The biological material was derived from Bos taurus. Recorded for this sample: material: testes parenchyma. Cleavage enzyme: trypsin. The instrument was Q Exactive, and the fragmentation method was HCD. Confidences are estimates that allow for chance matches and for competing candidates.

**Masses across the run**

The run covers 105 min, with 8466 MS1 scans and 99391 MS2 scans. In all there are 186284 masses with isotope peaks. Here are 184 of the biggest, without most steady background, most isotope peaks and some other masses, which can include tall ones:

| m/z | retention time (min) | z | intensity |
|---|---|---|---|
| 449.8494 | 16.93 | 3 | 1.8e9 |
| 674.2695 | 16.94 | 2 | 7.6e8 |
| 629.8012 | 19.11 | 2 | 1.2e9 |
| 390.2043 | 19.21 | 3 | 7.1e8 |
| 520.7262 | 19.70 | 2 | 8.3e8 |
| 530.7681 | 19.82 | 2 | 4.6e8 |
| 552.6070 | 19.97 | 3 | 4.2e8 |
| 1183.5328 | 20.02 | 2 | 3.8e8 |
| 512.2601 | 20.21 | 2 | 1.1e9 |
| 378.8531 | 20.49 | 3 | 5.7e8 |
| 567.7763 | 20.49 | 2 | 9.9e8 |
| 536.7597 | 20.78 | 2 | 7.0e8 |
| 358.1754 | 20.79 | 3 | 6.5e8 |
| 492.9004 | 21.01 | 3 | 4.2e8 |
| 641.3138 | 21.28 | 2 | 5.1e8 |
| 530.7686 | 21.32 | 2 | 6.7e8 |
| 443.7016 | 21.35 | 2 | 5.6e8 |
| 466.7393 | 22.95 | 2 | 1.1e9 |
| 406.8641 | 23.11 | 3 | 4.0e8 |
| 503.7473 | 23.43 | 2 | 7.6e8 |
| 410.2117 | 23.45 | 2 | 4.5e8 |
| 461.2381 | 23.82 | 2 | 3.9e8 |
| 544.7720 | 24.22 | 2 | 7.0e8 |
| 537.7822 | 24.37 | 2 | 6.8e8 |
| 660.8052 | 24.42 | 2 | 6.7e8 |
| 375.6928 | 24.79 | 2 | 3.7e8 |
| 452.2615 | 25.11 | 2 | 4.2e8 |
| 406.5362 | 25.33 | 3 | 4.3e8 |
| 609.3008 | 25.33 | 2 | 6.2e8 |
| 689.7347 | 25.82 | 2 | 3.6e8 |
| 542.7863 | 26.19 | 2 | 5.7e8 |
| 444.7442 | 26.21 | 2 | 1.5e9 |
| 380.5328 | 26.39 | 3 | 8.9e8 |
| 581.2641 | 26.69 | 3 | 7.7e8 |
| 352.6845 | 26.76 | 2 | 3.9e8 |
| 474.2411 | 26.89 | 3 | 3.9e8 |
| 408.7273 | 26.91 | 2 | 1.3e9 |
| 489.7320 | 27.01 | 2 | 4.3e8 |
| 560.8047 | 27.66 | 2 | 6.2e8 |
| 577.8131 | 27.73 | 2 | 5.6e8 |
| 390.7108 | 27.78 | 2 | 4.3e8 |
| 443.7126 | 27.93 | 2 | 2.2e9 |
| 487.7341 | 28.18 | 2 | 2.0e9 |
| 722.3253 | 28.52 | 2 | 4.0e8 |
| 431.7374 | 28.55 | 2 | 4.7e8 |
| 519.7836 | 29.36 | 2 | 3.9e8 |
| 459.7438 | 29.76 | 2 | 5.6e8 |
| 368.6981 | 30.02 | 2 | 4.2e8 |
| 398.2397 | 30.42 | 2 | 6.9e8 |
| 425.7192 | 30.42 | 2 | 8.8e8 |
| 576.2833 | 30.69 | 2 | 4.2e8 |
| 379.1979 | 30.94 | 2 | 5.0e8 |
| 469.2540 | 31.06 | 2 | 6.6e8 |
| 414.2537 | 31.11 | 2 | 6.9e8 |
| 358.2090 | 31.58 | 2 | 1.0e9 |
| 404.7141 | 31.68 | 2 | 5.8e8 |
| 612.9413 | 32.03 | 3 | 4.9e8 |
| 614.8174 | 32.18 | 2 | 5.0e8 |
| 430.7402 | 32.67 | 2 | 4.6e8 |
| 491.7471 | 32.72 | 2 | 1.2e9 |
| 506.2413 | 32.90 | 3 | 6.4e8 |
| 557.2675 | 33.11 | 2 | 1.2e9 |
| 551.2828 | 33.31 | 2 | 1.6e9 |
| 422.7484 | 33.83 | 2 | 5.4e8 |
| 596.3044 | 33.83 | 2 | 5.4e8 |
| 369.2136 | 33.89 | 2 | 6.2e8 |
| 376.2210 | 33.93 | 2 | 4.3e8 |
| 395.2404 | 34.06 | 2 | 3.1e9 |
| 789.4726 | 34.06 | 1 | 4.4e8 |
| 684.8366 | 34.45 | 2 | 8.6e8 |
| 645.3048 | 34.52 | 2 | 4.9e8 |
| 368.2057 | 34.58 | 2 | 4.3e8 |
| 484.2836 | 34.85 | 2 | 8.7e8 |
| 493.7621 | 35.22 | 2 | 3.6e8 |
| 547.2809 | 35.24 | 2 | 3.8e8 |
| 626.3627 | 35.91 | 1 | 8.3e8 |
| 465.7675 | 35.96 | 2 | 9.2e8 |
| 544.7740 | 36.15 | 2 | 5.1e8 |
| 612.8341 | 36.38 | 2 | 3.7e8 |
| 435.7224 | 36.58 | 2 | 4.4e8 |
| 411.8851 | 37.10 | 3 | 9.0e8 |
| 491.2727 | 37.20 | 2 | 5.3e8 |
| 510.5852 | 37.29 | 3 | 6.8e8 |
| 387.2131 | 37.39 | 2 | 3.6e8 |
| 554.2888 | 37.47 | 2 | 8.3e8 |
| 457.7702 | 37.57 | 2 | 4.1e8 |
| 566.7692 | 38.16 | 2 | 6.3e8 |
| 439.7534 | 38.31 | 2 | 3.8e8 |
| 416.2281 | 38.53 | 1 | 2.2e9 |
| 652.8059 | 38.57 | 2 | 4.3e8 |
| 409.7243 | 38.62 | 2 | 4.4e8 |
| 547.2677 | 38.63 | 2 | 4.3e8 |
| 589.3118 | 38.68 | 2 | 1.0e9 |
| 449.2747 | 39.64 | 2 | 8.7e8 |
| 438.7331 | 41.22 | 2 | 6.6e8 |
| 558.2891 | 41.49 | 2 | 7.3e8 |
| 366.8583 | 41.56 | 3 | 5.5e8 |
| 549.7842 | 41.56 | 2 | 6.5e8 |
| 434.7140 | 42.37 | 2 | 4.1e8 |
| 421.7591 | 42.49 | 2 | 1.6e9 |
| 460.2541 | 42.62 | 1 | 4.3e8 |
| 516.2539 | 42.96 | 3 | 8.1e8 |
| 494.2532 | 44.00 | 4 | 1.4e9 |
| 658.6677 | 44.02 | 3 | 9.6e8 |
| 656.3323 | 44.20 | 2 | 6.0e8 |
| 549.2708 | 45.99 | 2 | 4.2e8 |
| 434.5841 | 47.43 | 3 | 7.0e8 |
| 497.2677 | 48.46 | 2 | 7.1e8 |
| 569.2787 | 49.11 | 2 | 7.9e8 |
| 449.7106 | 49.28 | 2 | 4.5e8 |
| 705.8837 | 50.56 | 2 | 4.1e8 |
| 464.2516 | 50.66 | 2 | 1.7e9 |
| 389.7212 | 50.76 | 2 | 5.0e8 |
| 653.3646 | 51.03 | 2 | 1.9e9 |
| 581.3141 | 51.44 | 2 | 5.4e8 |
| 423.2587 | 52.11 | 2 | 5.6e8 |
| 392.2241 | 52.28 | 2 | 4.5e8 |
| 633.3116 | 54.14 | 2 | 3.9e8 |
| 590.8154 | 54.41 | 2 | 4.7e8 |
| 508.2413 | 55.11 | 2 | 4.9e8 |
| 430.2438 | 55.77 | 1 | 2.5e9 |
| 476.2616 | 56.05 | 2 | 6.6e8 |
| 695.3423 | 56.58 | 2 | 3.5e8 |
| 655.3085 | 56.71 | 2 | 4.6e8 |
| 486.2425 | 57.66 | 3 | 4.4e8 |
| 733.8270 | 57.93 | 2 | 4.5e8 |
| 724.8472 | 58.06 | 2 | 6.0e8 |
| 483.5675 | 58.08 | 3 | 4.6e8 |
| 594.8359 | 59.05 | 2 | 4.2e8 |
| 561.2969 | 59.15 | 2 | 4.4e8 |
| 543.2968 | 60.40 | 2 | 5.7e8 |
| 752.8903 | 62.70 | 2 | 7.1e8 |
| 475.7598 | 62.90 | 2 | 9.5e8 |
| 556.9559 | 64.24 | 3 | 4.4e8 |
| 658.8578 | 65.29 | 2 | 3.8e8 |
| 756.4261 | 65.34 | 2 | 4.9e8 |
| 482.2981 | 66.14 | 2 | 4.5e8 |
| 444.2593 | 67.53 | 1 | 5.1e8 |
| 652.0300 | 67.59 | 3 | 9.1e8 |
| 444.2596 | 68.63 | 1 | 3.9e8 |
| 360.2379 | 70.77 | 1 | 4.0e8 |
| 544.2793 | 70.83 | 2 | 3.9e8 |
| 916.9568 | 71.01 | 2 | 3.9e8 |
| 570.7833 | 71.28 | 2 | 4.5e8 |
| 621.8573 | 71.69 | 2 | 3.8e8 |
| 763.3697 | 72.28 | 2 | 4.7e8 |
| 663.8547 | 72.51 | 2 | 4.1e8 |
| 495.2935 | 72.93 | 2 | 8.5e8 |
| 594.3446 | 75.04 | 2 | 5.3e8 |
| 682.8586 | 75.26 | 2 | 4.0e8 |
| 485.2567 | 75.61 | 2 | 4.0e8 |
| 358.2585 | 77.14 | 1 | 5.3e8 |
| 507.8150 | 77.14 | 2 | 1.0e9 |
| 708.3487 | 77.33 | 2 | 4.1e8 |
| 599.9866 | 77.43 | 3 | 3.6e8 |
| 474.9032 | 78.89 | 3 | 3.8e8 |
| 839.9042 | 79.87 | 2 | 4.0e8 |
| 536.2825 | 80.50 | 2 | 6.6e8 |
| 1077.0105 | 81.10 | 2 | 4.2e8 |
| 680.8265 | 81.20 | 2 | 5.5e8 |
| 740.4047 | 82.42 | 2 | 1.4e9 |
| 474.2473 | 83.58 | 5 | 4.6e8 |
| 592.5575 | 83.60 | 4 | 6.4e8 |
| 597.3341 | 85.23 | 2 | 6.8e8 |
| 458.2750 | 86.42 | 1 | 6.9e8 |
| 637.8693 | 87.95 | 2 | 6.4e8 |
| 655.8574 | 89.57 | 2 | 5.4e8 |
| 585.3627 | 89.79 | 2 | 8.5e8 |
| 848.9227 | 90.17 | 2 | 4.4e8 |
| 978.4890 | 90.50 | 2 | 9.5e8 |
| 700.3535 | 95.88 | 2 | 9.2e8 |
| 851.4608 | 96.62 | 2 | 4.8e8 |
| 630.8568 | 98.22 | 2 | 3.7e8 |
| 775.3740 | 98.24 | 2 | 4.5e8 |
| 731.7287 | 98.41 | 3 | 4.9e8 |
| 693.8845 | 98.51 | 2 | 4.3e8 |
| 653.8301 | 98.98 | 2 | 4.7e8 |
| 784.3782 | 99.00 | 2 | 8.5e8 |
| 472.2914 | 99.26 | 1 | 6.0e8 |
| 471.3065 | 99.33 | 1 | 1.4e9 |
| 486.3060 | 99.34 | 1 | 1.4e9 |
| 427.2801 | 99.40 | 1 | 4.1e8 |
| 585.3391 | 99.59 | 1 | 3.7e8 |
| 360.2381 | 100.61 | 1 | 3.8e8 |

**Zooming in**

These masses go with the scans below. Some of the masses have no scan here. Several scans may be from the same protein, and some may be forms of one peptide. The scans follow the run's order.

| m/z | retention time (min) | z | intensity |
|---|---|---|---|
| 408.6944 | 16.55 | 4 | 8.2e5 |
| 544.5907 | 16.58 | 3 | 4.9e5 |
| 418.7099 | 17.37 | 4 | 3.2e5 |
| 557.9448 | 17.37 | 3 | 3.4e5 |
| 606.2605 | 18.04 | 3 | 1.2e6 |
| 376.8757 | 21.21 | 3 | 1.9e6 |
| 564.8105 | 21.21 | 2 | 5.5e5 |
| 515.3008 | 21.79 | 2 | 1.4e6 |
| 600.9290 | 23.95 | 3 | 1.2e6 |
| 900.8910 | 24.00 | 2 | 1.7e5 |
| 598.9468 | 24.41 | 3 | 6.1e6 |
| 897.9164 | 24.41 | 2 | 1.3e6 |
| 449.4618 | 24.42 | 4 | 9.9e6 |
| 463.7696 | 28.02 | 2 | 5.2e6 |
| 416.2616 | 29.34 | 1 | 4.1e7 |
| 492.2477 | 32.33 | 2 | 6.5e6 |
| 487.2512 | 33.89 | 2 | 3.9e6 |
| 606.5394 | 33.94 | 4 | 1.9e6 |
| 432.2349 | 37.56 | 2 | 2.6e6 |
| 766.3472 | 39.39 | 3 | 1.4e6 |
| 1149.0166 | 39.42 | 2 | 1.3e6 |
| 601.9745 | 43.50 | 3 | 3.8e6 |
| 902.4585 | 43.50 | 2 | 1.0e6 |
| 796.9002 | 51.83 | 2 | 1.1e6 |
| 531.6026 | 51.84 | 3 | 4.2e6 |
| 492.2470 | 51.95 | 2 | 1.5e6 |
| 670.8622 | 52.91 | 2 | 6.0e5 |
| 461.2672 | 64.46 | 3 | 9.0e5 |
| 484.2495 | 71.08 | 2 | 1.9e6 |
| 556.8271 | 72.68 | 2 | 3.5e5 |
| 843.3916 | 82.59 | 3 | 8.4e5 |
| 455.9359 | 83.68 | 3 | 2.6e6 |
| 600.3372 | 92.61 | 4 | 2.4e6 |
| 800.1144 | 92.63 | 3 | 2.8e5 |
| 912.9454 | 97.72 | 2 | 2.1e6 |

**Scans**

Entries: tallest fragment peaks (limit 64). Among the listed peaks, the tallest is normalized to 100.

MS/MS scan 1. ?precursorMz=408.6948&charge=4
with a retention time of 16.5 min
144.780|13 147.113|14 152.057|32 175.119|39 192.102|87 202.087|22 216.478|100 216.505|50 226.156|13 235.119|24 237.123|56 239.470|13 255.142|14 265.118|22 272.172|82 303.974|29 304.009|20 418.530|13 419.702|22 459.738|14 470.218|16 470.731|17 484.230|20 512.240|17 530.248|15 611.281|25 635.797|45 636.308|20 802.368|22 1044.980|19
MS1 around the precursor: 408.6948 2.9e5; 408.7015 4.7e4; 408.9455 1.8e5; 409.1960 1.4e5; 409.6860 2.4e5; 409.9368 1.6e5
Matched peaks: y1 at 175.119, y2 at 272.172, y7 at 802.368, y8 2+ at 470.218, y11 2+ at 635.797, b2 at 265.118, y2-NH3 at 255.142, y4-H2O at 512.240, a2 at 237.123
Hits: {"YTPPPHHSGQEEPR": 0.99}
Source protein: NADH dehydrogenase [ubiquinone] iron-sulfur protein 5 (NDUFS5, Q02379)

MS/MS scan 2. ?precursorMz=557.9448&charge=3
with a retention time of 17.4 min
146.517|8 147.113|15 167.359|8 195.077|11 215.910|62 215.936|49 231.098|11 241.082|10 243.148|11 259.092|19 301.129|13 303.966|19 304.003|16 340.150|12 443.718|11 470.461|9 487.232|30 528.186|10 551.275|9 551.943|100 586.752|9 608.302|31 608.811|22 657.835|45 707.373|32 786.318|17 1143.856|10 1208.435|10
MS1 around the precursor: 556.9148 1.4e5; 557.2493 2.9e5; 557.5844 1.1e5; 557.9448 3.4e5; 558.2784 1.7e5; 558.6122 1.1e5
Matched peaks: y1 at 147.113, y8 2+ at 487.232, y9 2+ at 551.275, y10 2+ at 608.302, y11 2+ at 657.835, y12 2+ at 707.373, b2 at 259.092, b2-H2O at 241.082, b3-H2O at 340.150, a2 at 231.098, prec-H2O 3+ at 551.943
Hits: {"EEVVNKPDREEAEK": 0.90}
Source protein: Telomerase-binding protein EST1A (SMG6, A0AAA9TNL5)

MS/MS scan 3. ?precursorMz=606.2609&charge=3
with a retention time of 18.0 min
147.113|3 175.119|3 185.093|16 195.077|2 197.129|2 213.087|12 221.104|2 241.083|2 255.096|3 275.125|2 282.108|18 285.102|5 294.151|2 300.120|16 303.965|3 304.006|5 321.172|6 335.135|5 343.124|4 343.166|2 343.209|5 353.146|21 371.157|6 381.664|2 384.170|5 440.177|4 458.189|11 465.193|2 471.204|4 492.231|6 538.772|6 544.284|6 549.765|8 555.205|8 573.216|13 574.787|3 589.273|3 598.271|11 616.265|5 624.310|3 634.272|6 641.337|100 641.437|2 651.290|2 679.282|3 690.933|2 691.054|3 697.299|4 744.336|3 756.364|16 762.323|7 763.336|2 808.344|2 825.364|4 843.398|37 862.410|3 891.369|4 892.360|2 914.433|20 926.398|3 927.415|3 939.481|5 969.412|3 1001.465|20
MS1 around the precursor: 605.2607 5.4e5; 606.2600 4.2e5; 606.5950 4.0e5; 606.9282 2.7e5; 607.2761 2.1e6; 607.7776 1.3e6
Matched peaks: y1 at 147.113, y5 at 697.299, y6 at 825.364, y7 at 926.398, b2 at 285.102, b3 at 384.170, b4 at 471.204, b5 at 634.272, b6 at 762.323, b6 2+ at 381.664, b7 at 891.369, y6-NH3 at 808.344, b2-CH4SO at 221.104, b5-H2O at 616.265
Hits: {"M[Oxidation]HVSYQETQQM[Dioxidation]QMK": 0.20, "M[Oxidation]HVSYQETQQMQM[Dioxidation]K": 0.20, "another sequence or form": 0.60}
The peaks do not settle the modification site.
Source protein: Kinectin 1 (KTN1, A0AAA9SFW6), if the peptide is right

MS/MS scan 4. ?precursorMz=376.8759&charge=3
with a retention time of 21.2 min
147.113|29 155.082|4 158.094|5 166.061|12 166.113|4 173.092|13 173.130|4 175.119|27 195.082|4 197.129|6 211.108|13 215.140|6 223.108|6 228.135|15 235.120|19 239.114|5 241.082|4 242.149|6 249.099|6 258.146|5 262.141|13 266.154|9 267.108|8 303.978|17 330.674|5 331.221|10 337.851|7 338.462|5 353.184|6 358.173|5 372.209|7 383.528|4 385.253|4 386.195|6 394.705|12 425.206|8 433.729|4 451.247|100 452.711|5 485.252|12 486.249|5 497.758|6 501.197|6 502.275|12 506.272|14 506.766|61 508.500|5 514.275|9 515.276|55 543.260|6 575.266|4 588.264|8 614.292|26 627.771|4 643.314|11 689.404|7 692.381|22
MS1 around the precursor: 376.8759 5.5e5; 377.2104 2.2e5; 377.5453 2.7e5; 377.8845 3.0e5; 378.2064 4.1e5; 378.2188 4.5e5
Matched peaks: y1 at 175.119, y2 at 331.221, y2 2+ at 166.113, y4 2+ at 266.154, y5 2+ at 330.674, y6 2+ at 394.705, y7 2+ at 451.247, y8 2+ at 515.276, b2 at 228.135, y1-NH3 at 158.094, y4-NH3 at 514.275, y5-NH3 at 643.314, y6-NH3 2+ at 386.195, y8-H2O 2+ at 506.272, y8-NH3 2+ at 506.766, b2-NH3 at 211.108, int(QL) at 242.149
Hits: {"VQLQEAERR": 0.99}
Source protein: Kinectin 1 (KTN1, A0AAA9SFW6)

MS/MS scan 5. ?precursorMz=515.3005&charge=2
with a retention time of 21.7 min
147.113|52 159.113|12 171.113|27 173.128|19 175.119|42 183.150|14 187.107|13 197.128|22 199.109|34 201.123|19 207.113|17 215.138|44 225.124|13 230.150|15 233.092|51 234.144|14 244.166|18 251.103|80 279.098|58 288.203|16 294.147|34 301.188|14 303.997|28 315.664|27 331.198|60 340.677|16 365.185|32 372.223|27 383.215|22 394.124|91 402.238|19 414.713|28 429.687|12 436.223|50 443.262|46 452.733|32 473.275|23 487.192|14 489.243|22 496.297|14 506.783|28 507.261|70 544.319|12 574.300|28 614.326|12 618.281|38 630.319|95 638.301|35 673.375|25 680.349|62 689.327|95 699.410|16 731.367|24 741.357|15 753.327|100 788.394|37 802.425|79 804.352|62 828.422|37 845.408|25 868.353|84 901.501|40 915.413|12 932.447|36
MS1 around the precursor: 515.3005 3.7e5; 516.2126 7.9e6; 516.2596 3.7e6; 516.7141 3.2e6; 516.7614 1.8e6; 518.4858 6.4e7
Matched peaks: y1 at 147.113, y2 at 234.144, y3 at 331.198, y4 at 402.238, y5 at 473.275, y7 at 673.375, y8 at 802.425, y9 at 901.501, b7 at 699.410, prec-NH3 2+ at 506.783
Hits: {"KVESLAAPSK": 0.99}
Source protein: Kinectin 1 (KTN1, A0AAA9SFW6)
Likely interfering peptide: VSNLENEAR (2+, m/z 516.26): y1 at 175.119, b2 at 187.107, y4 at 489.243, y5 at 618.281, y6 at 731.367, y7 at 845.408, y8 at 932.447

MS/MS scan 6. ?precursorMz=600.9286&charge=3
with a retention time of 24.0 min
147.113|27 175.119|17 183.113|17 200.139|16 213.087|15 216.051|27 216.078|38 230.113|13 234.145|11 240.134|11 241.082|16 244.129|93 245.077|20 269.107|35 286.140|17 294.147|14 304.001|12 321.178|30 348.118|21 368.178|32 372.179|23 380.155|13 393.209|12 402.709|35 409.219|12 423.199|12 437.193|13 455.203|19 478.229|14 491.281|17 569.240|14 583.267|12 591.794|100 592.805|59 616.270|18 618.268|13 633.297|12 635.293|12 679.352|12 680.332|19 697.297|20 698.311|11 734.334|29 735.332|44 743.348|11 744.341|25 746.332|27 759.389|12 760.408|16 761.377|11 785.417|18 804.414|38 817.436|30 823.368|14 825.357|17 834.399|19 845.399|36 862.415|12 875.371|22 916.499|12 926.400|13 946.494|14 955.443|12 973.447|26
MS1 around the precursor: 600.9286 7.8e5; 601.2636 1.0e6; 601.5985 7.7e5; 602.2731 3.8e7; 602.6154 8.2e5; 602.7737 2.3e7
Matched peaks: y1 at 147.113, y2 at 294.147, y4 at 569.240, y5 at 697.297, y6 at 825.357, y7 at 926.400, b2 at 269.107, b3 at 368.178, b4 at 455.203, b5 at 618.268, b6 at 746.332, b7 at 875.371, y5-CH4SO at 633.297, b4-H2O at 437.193
Hits: {"MHVSYQETQQM[Oxidation]QM[Oxidation]K": 0.99}
Source protein: Kinectin 1 (KTN1, A0AAA9SFW6)

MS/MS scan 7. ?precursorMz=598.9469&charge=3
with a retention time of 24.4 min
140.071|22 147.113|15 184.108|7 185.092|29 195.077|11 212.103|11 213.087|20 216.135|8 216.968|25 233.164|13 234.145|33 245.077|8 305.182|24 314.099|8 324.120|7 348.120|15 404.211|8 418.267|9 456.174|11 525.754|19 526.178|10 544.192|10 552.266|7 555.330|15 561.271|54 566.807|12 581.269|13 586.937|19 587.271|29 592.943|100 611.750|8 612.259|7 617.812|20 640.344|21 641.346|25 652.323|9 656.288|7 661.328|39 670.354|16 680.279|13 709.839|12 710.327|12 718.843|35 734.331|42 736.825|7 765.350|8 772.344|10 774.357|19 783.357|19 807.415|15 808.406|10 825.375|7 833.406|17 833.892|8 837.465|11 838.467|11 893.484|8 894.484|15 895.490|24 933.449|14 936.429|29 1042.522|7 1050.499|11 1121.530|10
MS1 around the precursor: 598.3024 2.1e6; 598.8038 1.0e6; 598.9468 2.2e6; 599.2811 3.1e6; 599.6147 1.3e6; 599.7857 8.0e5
Matched peaks: y1 at 147.113, y2 at 234.145, y3 at 305.182, y4 at 418.267, y5 at 555.330, y6 at 670.354, y7 at 807.415, y7 2+ at 404.211, y9 at 1050.499, y9 2+ at 525.754, y10 at 1121.530, y10 2+ at 561.271, y11 2+ at 617.812, y12 2+ at 661.328, y13 2+ at 718.843, y14 2+ at 783.357, y15 2+ at 833.892, y2-H2O at 216.135, y10-H2O 2+ at 552.266, y12-H2O 2+ at 652.323, y13-H2O 2+ at 709.839, y13-NH3 2+ at 710.327, y14-H2O 2+ at 774.357, y15-NH3 2+ at 825.375, b2-H2O at 212.103, b2-NH3 at 213.087, b4-H2O at 456.174, b5-NH3 at 544.192, b6-H2O at 656.288, b11-H2O 2+ at 611.750, b12-H2O 2+ at 680.279, b13-H2O 2+ at 736.825, b14-H2O 2+ at 772.344, prec-H2O 3+ at 592.943, int(ED) at 245.077
Hits: {"QTEDSLANEHDHLASK": 0.99}
Source protein: Kinectin 1 (KTN1, A0AAA9SFW6)

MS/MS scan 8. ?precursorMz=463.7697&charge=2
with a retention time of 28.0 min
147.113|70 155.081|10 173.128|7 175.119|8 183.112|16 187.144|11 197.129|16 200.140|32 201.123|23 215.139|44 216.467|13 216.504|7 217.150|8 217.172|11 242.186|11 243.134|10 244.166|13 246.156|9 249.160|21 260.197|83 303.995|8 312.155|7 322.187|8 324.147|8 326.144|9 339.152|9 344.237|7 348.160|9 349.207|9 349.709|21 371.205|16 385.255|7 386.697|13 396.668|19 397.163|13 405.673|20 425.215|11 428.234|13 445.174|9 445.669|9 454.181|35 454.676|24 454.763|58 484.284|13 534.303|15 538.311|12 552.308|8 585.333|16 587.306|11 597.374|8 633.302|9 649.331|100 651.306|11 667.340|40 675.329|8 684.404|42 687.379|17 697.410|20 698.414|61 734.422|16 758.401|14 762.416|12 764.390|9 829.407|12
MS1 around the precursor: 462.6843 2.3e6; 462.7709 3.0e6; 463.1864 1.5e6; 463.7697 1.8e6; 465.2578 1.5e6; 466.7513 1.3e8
Matched peaks: y1 at 147.113, y3 at 371.205, y4 at 484.284, y5 at 597.374, y6 at 698.414, y6 2+ at 349.709, b3-H2O at 312.155, b7-H2O at 762.416, a2 at 201.123, prec-H2O 2+ at 454.763
Hits: {"EVTLIHSK": 0.98}
Source protein: Ferroptosis suppressor protein 1 (AIFM2, A5PJM4)

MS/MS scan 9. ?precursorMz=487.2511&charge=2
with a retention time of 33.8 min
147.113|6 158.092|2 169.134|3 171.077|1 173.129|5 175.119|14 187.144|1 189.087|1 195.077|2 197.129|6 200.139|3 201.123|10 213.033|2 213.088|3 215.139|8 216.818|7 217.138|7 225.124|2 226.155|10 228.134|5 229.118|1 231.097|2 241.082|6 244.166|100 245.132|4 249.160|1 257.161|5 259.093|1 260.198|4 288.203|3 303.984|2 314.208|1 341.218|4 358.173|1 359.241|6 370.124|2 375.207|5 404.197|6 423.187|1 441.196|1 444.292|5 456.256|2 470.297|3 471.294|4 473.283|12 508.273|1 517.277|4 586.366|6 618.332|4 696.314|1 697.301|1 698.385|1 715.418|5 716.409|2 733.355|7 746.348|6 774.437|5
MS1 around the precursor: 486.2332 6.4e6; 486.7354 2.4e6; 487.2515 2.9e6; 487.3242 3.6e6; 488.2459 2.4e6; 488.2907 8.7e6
Matched peaks: y1 at 175.119, y2 at 288.203, y3 at 359.241, y4 at 473.283, y5 at 586.366, b2 at 259.093, y1-NH3 at 158.092, y4-NH3 at 456.256, y6-NH3 at 698.385, b2-H2O at 241.082, b3-H2O at 370.124, a2 at 231.097
Hits: {"EEELNAIR": 0.99}
Source protein: Kinectin 1 (KTN1, A0AAA9SFW6)

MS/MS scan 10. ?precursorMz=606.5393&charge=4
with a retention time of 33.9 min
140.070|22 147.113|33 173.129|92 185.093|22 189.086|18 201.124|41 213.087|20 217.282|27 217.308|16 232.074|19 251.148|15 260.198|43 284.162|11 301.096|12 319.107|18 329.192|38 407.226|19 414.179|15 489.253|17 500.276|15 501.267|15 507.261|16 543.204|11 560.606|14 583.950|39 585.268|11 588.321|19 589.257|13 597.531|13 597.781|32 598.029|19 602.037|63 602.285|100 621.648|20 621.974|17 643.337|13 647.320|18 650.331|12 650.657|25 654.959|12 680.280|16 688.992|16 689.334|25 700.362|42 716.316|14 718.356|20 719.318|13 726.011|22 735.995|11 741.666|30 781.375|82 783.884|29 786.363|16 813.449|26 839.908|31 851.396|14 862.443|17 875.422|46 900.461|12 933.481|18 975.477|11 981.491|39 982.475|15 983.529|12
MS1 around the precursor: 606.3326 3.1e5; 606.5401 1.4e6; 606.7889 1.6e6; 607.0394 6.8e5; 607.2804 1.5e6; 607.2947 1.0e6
Relative to scan 7, this peptide measures about 628.31 Da heavier. Recurring here: that scan's y1. Shifted by that mass, divided by the ion's charge: that scan's y2 to 862.443 (y7 here), y3 to 933.481 (y8 here), y7 2+ to 718.356 (y12 2+ here), y9 2+ to 839.908 (y14 2+ here), y10 2+ to 875.422 (y15 2+ here).
Matched peaks: y1 at 147.113, y2 at 260.198, y5 at 647.320, y7 at 862.443, y8 at 933.481, y12 2+ at 718.356, y14 2+ at 839.908, y15 2+ at 875.422, y15 3+ at 583.950, y16 3+ at 621.648, y17 2+ at 975.477, y17 3+ at 650.657, y18 3+ at 688.992, y4-H2O at 500.276, b2-NH3 at 213.087, b5-H2O at 543.204, b12-H2O 2+ at 680.280, prec-H2O 4+ at 602.037, prec-NH3 4+ at 602.285
Hits: {"QTEDSLANEHDHLASKEEELK": 0.99}
Source protein: Kinectin 1 (KTN1, A0AAA9SFW6)

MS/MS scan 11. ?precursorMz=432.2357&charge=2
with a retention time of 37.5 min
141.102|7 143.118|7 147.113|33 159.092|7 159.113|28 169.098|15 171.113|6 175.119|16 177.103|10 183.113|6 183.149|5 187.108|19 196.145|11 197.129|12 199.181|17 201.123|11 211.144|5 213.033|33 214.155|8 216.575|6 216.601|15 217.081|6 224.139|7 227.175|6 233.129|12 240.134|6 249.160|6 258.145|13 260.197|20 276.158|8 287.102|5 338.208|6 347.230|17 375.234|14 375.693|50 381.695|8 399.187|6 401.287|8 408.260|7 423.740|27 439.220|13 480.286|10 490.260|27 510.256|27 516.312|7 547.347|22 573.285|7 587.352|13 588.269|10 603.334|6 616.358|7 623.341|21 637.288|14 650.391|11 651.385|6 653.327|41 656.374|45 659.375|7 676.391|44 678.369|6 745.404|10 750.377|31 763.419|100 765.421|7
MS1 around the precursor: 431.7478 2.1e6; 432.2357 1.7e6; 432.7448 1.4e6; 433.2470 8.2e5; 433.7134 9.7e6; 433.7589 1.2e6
Matched peaks: no assignments
Hits: none found

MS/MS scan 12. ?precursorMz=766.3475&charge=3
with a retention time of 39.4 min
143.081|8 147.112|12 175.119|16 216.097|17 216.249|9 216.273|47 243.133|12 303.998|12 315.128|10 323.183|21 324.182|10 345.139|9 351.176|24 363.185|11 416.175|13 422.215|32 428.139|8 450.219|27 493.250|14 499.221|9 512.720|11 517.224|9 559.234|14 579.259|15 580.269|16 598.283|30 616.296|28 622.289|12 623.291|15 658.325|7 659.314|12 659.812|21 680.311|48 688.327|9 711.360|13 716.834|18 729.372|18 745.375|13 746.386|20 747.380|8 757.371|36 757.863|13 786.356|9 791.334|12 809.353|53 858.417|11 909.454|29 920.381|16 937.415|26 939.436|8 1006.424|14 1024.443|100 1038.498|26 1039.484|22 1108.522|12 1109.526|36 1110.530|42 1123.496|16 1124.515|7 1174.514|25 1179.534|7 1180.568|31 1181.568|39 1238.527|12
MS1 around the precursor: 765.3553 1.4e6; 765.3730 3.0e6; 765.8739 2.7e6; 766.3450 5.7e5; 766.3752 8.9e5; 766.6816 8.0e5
Matched peaks: y1 at 147.112, y3 at 363.185, y4 at 450.219, y5 at 579.259, y6 at 680.311, y7 at 809.353, y8 at 937.415, y9 at 1024.443, y9 2+ at 512.720, y10 at 1123.496, y11 at 1238.527, b2 at 143.081, b4 at 315.128, b5 at 416.175, b6 at 517.224, b7 at 616.296, b8 at 729.372, b9 at 858.417, b12 at 1174.514, y7-H2O at 791.334, y8-NH3 at 920.381, y9-H2O at 1006.424, b6-H2O at 499.221, b7-H2O at 598.283, b8-H2O at 711.360, int(SQ) at 216.097, int(IE) at 243.133, int(SQE) at 345.139
Hits: {"AAGDTTVIENSDVSQETESSEK": 0.99}
Source protein: Kinectin 1 (KTN1, A0AAA9SFW6)

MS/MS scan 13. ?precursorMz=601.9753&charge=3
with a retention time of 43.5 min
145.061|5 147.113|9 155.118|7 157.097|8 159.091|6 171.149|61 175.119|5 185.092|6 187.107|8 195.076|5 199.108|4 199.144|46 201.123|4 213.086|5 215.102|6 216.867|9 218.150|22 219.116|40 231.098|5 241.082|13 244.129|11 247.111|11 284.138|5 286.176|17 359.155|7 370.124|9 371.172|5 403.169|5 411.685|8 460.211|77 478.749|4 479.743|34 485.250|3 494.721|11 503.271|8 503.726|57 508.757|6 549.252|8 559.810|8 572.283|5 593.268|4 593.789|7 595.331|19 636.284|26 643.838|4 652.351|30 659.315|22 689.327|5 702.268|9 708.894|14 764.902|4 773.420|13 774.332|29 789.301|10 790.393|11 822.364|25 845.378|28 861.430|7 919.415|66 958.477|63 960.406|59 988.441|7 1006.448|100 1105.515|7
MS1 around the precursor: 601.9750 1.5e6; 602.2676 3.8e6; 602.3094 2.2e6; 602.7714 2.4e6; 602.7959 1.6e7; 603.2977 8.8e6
Matched peaks: y1 at 147.113, y2 at 218.150, y9 2+ at 503.271, y10 2+ at 559.810, y11 2+ at 595.331, y12 2+ at 652.351, y13 2+ at 708.894, y14 2+ at 773.420, y2-NH3 at 201.123, y12-NH3 2+ at 643.838, y14-NH3 2+ at 764.902, b2-H2O at 241.082, b3-H2O at 370.124, a2 at 231.098
Hits: {"EEELNAIRTENSSLAK": 0.90}
Source protein: Kinectin 1 (KTN1, A0AAA9SFW6)
Likely interfering peptide: SGVDADSSYFR (2+, m/z 602.27): b2 at 145.061, y1 at 175.119, b3 at 244.129, b4 at 359.155, y3 at 485.250, y4 at 572.283, y5 at 659.315, y7 at 845.378, y8 at 960.406

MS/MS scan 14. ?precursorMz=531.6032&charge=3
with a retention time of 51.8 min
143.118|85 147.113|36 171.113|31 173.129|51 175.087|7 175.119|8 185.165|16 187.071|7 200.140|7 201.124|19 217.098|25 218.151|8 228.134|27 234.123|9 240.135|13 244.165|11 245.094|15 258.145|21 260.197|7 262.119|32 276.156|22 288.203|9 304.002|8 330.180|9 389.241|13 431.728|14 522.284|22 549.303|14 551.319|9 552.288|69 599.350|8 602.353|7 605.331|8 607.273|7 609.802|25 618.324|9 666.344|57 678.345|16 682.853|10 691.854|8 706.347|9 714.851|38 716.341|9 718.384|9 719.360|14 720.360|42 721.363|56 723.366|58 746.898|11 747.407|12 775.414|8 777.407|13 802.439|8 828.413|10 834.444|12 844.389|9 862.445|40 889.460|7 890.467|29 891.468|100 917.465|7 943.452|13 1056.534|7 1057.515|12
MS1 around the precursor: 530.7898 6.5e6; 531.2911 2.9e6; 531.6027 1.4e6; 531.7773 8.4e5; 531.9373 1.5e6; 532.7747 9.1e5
Matched peaks: y1 at 147.113, y2 at 276.156, y3 at 389.241, y5 at 602.353, y9 2+ at 552.288, y10 2+ at 609.802, y11 2+ at 666.344, y12 2+ at 723.366, b2 at 262.119, y2-H2O at 258.145, y7-H2O at 828.413, b2-NH3 at 245.094, a2 at 234.123
Hits: {"FNLDTREDNVIEK": 0.99}
Source protein: Integrin alpha-6 (ITGA6, E1BFQ6)

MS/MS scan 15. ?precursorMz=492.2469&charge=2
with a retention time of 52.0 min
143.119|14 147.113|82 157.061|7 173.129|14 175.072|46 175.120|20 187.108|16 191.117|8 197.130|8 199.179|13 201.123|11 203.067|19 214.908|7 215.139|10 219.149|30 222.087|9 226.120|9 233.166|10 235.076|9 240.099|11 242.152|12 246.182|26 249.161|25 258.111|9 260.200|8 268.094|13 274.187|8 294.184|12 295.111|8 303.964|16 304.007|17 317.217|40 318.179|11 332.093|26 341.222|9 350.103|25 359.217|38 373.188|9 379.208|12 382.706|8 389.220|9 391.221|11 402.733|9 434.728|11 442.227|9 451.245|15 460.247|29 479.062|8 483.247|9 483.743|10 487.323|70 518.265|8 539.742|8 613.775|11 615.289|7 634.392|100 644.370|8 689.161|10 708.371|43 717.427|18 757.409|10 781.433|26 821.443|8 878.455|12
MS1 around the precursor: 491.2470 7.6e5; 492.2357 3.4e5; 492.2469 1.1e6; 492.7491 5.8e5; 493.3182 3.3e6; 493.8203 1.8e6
Matched peaks: y1 at 147.113, y2 at 246.182, y3 at 317.217, y5 at 487.323, y6 at 634.392, y7 at 781.433, y7 2+ at 391.221, y8 2+ at 434.728, b2 at 203.067, b3 at 350.103, y7-CH4SO at 717.427, y7-CH4SO 2+ at 359.217, y7-NH3 2+ at 382.706, y8-CH4SO 2+ at 402.733, b3-H2O at 332.093, a2 at 175.072, prec-CH4SO 2+ at 460.247, prec-H2O 2+ at 483.247, prec-NH3 2+ at 483.743, int(SM[Oxidation]) at 235.076, int(GIA) at 242.152, int(M[Oxidation]F) at 295.111, int(FGI) at 318.179, int(FGIA) at 389.220
Hits: {"DSM[Oxidation]FGIAVK": 0.99}
Source protein: Integrin alpha-6 (ITGA6, E1BFQ6)

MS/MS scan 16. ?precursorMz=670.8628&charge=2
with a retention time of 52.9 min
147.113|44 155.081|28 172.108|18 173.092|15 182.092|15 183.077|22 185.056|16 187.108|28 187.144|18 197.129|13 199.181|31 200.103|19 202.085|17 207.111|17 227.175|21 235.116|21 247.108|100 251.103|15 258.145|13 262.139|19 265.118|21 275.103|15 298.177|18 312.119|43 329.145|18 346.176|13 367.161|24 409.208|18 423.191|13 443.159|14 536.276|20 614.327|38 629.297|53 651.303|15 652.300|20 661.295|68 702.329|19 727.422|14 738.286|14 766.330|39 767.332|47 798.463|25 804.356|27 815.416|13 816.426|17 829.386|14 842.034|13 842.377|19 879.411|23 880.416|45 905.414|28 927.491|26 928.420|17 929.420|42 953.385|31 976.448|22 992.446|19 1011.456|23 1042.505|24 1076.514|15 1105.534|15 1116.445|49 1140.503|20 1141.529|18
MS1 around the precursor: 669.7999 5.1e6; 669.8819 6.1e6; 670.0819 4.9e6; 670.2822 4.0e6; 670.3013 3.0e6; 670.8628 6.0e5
Matched peaks: y5 at 614.327, y6 at 727.422, y8 at 927.491, b2 at 187.108
Hits: {"VSNLEALPVNER": 0.90}
Source protein: Ferroptosis suppressor protein 1 (AIFM2, A5PJM4)
Likely interfering peptide: QAEMLDDLM[Oxidation]EK (2+, m/z 669.80): y1 at 147.113, b2 at 200.103, b3 at 329.145, y3 at 423.191, y4 at 536.276, y5 at 651.303, y6 at 766.330, y7 at 879.411

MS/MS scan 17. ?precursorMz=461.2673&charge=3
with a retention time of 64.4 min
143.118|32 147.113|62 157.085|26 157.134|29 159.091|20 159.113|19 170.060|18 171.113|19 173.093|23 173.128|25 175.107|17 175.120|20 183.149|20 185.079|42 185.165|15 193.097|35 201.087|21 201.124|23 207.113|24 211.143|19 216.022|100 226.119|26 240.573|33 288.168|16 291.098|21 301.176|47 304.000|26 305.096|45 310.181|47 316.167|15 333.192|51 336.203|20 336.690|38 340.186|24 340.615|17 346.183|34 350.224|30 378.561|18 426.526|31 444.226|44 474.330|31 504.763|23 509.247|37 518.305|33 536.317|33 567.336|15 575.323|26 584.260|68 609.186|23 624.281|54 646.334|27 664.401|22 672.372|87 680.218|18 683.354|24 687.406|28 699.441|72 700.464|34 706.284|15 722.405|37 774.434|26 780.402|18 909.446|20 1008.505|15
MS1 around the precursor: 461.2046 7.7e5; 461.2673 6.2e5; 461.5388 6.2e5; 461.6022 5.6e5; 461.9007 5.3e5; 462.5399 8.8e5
Matched peaks: y1 at 147.113, y4 at 474.330, y6 at 699.441, y6 2+ at 350.224, b5 at 536.317, b6 at 683.354, b7 at 780.402, b5-H2O at 518.305, a2 at 157.134
Hits: {"AIHLTM[Oxidation]PQLTLK": 0.90}
Source protein: Angiotensinogen (AGT, P01017)

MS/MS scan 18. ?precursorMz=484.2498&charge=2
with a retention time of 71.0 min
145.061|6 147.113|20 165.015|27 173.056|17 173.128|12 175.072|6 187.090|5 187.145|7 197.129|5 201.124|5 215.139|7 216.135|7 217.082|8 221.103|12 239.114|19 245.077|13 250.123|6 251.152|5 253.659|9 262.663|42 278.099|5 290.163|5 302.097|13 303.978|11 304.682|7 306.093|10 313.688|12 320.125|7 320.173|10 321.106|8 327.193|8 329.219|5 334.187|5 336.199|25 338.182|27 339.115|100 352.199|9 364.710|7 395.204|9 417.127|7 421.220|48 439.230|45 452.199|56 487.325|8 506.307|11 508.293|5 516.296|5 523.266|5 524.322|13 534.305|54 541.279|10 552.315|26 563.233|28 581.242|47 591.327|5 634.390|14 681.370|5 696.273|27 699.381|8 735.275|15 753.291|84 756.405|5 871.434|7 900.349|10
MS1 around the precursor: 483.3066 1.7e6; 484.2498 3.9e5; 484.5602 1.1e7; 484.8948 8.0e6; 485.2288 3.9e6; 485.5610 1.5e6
Relative to scan 15, this peptide measures about 15.99 Da lighter. Recurring here: that scan's y1, y5 and y6.
Matched peaks: y1 at 147.113, y5 at 487.325, y6 at 634.390, a2 at 175.072
Hits: {"DSMFGIAVK": 0.90}
Source protein: Integrin alpha-6 (ITGA6, E1BFQ6)

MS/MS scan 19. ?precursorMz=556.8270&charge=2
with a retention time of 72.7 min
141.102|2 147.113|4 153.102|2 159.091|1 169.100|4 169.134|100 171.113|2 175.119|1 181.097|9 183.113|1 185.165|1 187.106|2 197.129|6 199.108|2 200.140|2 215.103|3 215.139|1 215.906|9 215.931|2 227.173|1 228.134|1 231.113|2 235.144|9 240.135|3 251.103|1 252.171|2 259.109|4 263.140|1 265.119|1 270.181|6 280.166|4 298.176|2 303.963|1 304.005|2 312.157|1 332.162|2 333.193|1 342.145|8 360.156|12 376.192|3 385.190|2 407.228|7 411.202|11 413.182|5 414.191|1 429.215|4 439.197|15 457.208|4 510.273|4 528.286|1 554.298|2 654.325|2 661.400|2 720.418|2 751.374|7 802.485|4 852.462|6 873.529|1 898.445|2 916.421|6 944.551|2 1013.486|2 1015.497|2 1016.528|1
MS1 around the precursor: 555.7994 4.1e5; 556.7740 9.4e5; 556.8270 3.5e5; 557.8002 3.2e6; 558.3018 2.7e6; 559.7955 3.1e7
Matched peaks: y1 at 147.113, y7 at 802.485, y8 at 873.529, y9 at 944.551, b2 at 169.100, b3 at 240.135, b8 at 720.418, a2 at 141.102
Hits: {"APAAPLQAVFK": 0.90}
Source protein: Ras-responsive element-binding protein 1 (RREB1, E1BN44)
Likely interfering peptide: PVDFTGYWK (2+, m/z 556.77): b2 at 197.129, b3 at 312.157, y2 at 333.193, y5 at 654.325, y7 at 916.421, y8 at 1015.497

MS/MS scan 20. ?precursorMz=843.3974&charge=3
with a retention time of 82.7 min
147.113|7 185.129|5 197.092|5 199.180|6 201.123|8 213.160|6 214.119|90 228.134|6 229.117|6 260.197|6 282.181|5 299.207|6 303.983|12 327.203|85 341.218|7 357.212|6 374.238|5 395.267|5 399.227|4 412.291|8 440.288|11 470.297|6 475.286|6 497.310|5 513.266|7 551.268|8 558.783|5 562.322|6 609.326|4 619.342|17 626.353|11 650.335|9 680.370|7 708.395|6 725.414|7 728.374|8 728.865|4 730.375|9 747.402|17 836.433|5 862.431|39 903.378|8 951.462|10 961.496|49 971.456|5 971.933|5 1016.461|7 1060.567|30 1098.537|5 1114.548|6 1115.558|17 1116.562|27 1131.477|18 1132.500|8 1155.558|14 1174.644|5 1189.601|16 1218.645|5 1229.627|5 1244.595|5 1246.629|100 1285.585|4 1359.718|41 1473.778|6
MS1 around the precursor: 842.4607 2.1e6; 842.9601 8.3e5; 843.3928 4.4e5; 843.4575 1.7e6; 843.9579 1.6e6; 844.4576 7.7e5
Matched peaks: y1 at 147.113, y5 at 551.268, y6 at 650.335, y8 at 836.433, y9 at 951.462, y10 at 1098.537, y11 at 1155.558, y18 2+ at 971.456, b2 at 229.117, b8 at 903.378, b9 at 1016.461, b10 at 1131.477, b11 at 1244.595, a2 at 201.123
Hits: {"DLSDRSNDIDLEGFDSVVSSTEK": 0.90}
Source protein: SH3 domain containing kinase binding protein 1 (SH3KBP1, A0AAA9SH29)
Likely interfering peptide: VNIIGEVVDQGSTNLK (2+, m/z 843.46): b2 at 214.119, y2 at 260.197, b3 at 327.203, y3 at 374.238, b4 at 440.288, y4 at 475.286, b5 at 497.310, y5 at 562.322, y6 at 619.342, b6 at 626.353, b7 at 725.414, y7 at 747.402, y8 at 862.431, y9 at 961.496, y10 at 1060.567, y11 at 1189.601, y12 at 1246.629, y13 at 1359.718

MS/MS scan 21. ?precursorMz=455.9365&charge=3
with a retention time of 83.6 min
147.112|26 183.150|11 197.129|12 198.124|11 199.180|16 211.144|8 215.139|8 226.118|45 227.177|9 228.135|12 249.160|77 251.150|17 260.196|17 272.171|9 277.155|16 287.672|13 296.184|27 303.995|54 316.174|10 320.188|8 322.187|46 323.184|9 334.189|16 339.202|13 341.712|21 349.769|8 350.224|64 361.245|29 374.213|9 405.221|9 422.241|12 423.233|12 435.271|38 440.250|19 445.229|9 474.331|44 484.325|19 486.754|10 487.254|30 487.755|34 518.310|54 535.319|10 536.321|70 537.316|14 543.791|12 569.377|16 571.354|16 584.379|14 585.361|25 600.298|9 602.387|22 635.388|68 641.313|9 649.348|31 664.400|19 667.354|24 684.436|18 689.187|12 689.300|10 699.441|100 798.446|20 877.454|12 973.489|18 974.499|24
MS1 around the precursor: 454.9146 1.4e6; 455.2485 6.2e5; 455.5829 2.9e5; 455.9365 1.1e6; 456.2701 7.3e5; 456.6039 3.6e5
Against scan 17, this peptide measures about 15.99 Da lighter. Recurring here: scan 17's b5, y1, y4, y6 and y6 2+. Shifted by that mass: scan 17's b6 to 667.354.
Matched peaks: y1 at 147.112, y2 at 260.196, y3 at 361.245, y4 at 474.331, y5 at 602.387, y6 at 699.441, y6 2+ at 350.224, b3 at 322.187, b4 at 435.271, b5 at 536.321, b6 at 667.354, y5-H2O at 584.379, y5-NH3 at 585.361, y6-NH3 2+ at 341.712, b5-H2O at 518.310, b6-H2O at 649.348, int(LT-H2O) at 197.129, int(PQ-CO) at 198.124, int(LT) at 215.139, int(PQ) at 226.118, int(IH) at 251.150, int(PQL) at 339.202, int(PQLT) at 440.250
Hits: {"AIHLTMPQLTLK": 0.99}
Source protein: Angiotensinogen (AGT, P01017)

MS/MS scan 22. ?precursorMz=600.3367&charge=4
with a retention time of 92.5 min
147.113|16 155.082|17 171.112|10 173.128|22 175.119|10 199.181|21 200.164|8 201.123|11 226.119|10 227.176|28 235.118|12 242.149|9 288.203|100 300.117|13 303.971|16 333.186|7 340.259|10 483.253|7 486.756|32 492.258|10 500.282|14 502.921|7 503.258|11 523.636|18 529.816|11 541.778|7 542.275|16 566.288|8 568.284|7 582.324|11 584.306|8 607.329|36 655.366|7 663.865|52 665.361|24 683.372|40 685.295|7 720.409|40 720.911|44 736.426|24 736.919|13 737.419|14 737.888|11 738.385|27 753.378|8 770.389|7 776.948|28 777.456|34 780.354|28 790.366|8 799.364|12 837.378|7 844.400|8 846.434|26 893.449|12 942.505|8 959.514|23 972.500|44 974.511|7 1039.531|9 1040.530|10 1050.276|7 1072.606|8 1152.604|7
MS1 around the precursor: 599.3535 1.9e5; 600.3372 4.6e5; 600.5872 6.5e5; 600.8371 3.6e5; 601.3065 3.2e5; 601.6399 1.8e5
Matched peaks: y1 at 175.119, y2 at 288.203, y4 at 500.282, y6 at 738.385, y8 at 972.500, y8 2+ at 486.756, y10 2+ at 607.329, y11 2+ at 663.865, y12 2+ at 720.409, y13 2+ at 776.948, b6 at 582.324, b7 at 683.372, b8 at 846.434, b9 at 959.514, b10 at 1072.606, y4-NH3 at 483.253, y5-NH3 at 584.306, y9-H2O 2+ at 541.778, y9-NH3 2+ at 542.275, b7-H2O at 665.361, b9-NH3 at 942.505, int(LS-CO) at 173.128, int(LL-CO) at 199.181, int(LS) at 201.123, int(QP) at 226.119, int(LL) at 227.176, int(PH) at 235.118, int(IQ) at 242.149, int(LLL) at 340.259, y12 2+ iso1 at 720.911, y13 2+ iso1 at 777.456
Hits: {"VPLSANTYLLLIQPHHTPDLR": 0.98}
Source protein: Angiotensinogen (AGT, P01017)

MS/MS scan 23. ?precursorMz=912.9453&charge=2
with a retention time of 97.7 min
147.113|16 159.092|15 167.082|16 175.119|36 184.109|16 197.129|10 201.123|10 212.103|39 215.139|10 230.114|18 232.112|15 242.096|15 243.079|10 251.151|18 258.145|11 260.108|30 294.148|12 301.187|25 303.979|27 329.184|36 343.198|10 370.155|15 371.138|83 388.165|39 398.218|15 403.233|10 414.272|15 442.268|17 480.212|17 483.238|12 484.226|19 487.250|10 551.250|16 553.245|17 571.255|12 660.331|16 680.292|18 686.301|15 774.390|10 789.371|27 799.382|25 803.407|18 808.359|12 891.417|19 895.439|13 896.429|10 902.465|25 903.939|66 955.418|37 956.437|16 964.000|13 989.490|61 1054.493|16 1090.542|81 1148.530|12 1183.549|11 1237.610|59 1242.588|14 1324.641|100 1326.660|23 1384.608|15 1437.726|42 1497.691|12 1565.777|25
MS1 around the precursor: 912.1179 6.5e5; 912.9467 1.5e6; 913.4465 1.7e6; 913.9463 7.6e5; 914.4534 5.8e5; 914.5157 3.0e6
Matched peaks: y1 at 175.119, y3 at 403.233, y5 at 660.331, y6 at 789.371, y7 at 902.465, y8 at 989.490, y9 at 1090.542, y10 at 1237.610, y11 at 1324.641, y12 at 1437.726, y13 at 1565.777, b2 at 260.108, b3 at 388.165, y13-H2O 2+ at 774.390, b2-H2O at 242.096, b2-NH3 at 243.079, b3-H2O at 370.155, b3-NH3 at 371.138, b4-H2O at 483.238, b4-NH3 at 484.226, b5-NH3 at 571.255, b10-NH3 at 1148.530, a2 at 232.112, prec-H2O 2+ at 903.939, int(LS) at 201.123, int(QLS) at 329.184
Hits: {"QMQLSFTSLEQELDR": 0.99}
Source protein: Kinectin 1 (KTN1, A0AAA9SFW6)

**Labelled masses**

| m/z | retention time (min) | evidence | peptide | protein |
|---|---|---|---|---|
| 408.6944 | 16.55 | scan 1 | YTPPPHHSGQEEPR | NDUFS5 |
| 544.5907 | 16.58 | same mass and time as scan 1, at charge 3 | YTPPPHHSGQEEPR | NDUFS5 |
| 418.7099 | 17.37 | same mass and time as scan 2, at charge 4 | EEVVNKPDREEAEK | SMG6 |
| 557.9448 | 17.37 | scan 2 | EEVVNKPDREEAEK | SMG6 |
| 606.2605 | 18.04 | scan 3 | M[Oxidation]HVSYQETQQM[Dioxidation]QMK (only a guess) | KTN1, if the peptide is right |
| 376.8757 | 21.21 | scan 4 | VQLQEAERR | KTN1 |
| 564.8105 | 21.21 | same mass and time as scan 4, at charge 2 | VQLQEAERR | KTN1 |
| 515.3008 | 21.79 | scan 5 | KVESLAAPSK | KTN1 |
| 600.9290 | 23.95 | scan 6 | MHVSYQETQQM[Oxidation]QM[Oxidation]K | KTN1 |
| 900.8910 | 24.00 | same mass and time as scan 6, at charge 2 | MHVSYQETQQM[Oxidation]QM[Oxidation]K | KTN1 |
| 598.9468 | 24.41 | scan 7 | QTEDSLANEHDHLASK | KTN1 |
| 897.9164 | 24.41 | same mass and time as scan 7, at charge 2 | QTEDSLANEHDHLASK | KTN1 |
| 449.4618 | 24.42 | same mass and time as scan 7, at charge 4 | QTEDSLANEHDHLASK | KTN1 |
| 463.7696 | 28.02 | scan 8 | EVTLIHSK | AIFM2 |
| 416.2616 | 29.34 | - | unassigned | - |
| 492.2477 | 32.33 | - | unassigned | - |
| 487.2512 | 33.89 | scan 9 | EEELNAIR | KTN1 |
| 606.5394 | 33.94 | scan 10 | QTEDSLANEHDHLASKEEELK | KTN1 |
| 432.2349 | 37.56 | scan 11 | unassigned | - |
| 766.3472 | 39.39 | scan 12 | AAGDTTVIENSDVSQETESSEK | KTN1 |
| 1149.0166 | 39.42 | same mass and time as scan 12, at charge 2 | AAGDTTVIENSDVSQETESSEK | KTN1 |
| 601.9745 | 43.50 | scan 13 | EEELNAIRTENSSLAK | KTN1 |
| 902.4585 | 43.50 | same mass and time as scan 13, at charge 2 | EEELNAIRTENSSLAK | KTN1 |
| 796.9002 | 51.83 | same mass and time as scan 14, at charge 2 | FNLDTREDNVIEK | ITGA6 |
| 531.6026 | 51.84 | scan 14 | FNLDTREDNVIEK | ITGA6 |
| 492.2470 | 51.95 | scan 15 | DSM[Oxidation]FGIAVK | ITGA6 |
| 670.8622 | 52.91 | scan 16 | VSNLEALPVNER | AIFM2 |
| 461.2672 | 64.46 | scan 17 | AIHLTM[Oxidation]PQLTLK | AGT |
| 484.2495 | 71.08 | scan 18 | DSMFGIAVK | ITGA6 |
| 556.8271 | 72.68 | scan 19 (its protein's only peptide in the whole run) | APAAPLQAVFK | RREB1 (rests on one peptide) |
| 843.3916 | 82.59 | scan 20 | DLSDRSNDIDLEGFDSVVSSTEK | SH3KBP1 |
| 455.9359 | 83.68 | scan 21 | AIHLTMPQLTLK | AGT |
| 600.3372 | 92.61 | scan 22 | VPLSANTYLLLIQPHHTPDLR | AGT |
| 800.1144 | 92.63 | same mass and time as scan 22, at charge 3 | VPLSANTYLLLIQPHHTPDLR | AGT |
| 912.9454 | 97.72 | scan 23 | QMQLSFTSLEQELDR | KTN1 |

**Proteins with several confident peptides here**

- Scans 4, 5, 6, 7, 9, 10, 12, 13 and 23: 9 peptides of Kinectin 1 (KTN1, A0AAA9SFW6). These scans cover residues 180-189, 394-407, 488-496, 618-638, 762-777, 1177-1191 and 1300-1321 of its 1357 residues. Scan 3 may belong here too.
- Scans 8 and 16: 2 peptides of Ferroptosis suppressor protein 1 (AIFM2, A5PJM4). These scans cover residues 169-176 and 209-220 of its 373 residues.
- Scans 14, 15 and 18: 2 peptides of Integrin alpha-6 (ITGA6, E1BFQ6). These scans cover residues 24-36 and 413-421 of its 1130 residues.
- Scans 17, 21 and 22: 2 peptides of Angiotensinogen (AGT, P01017). These scans cover residues 325-345 and 367-378 of its 476 residues.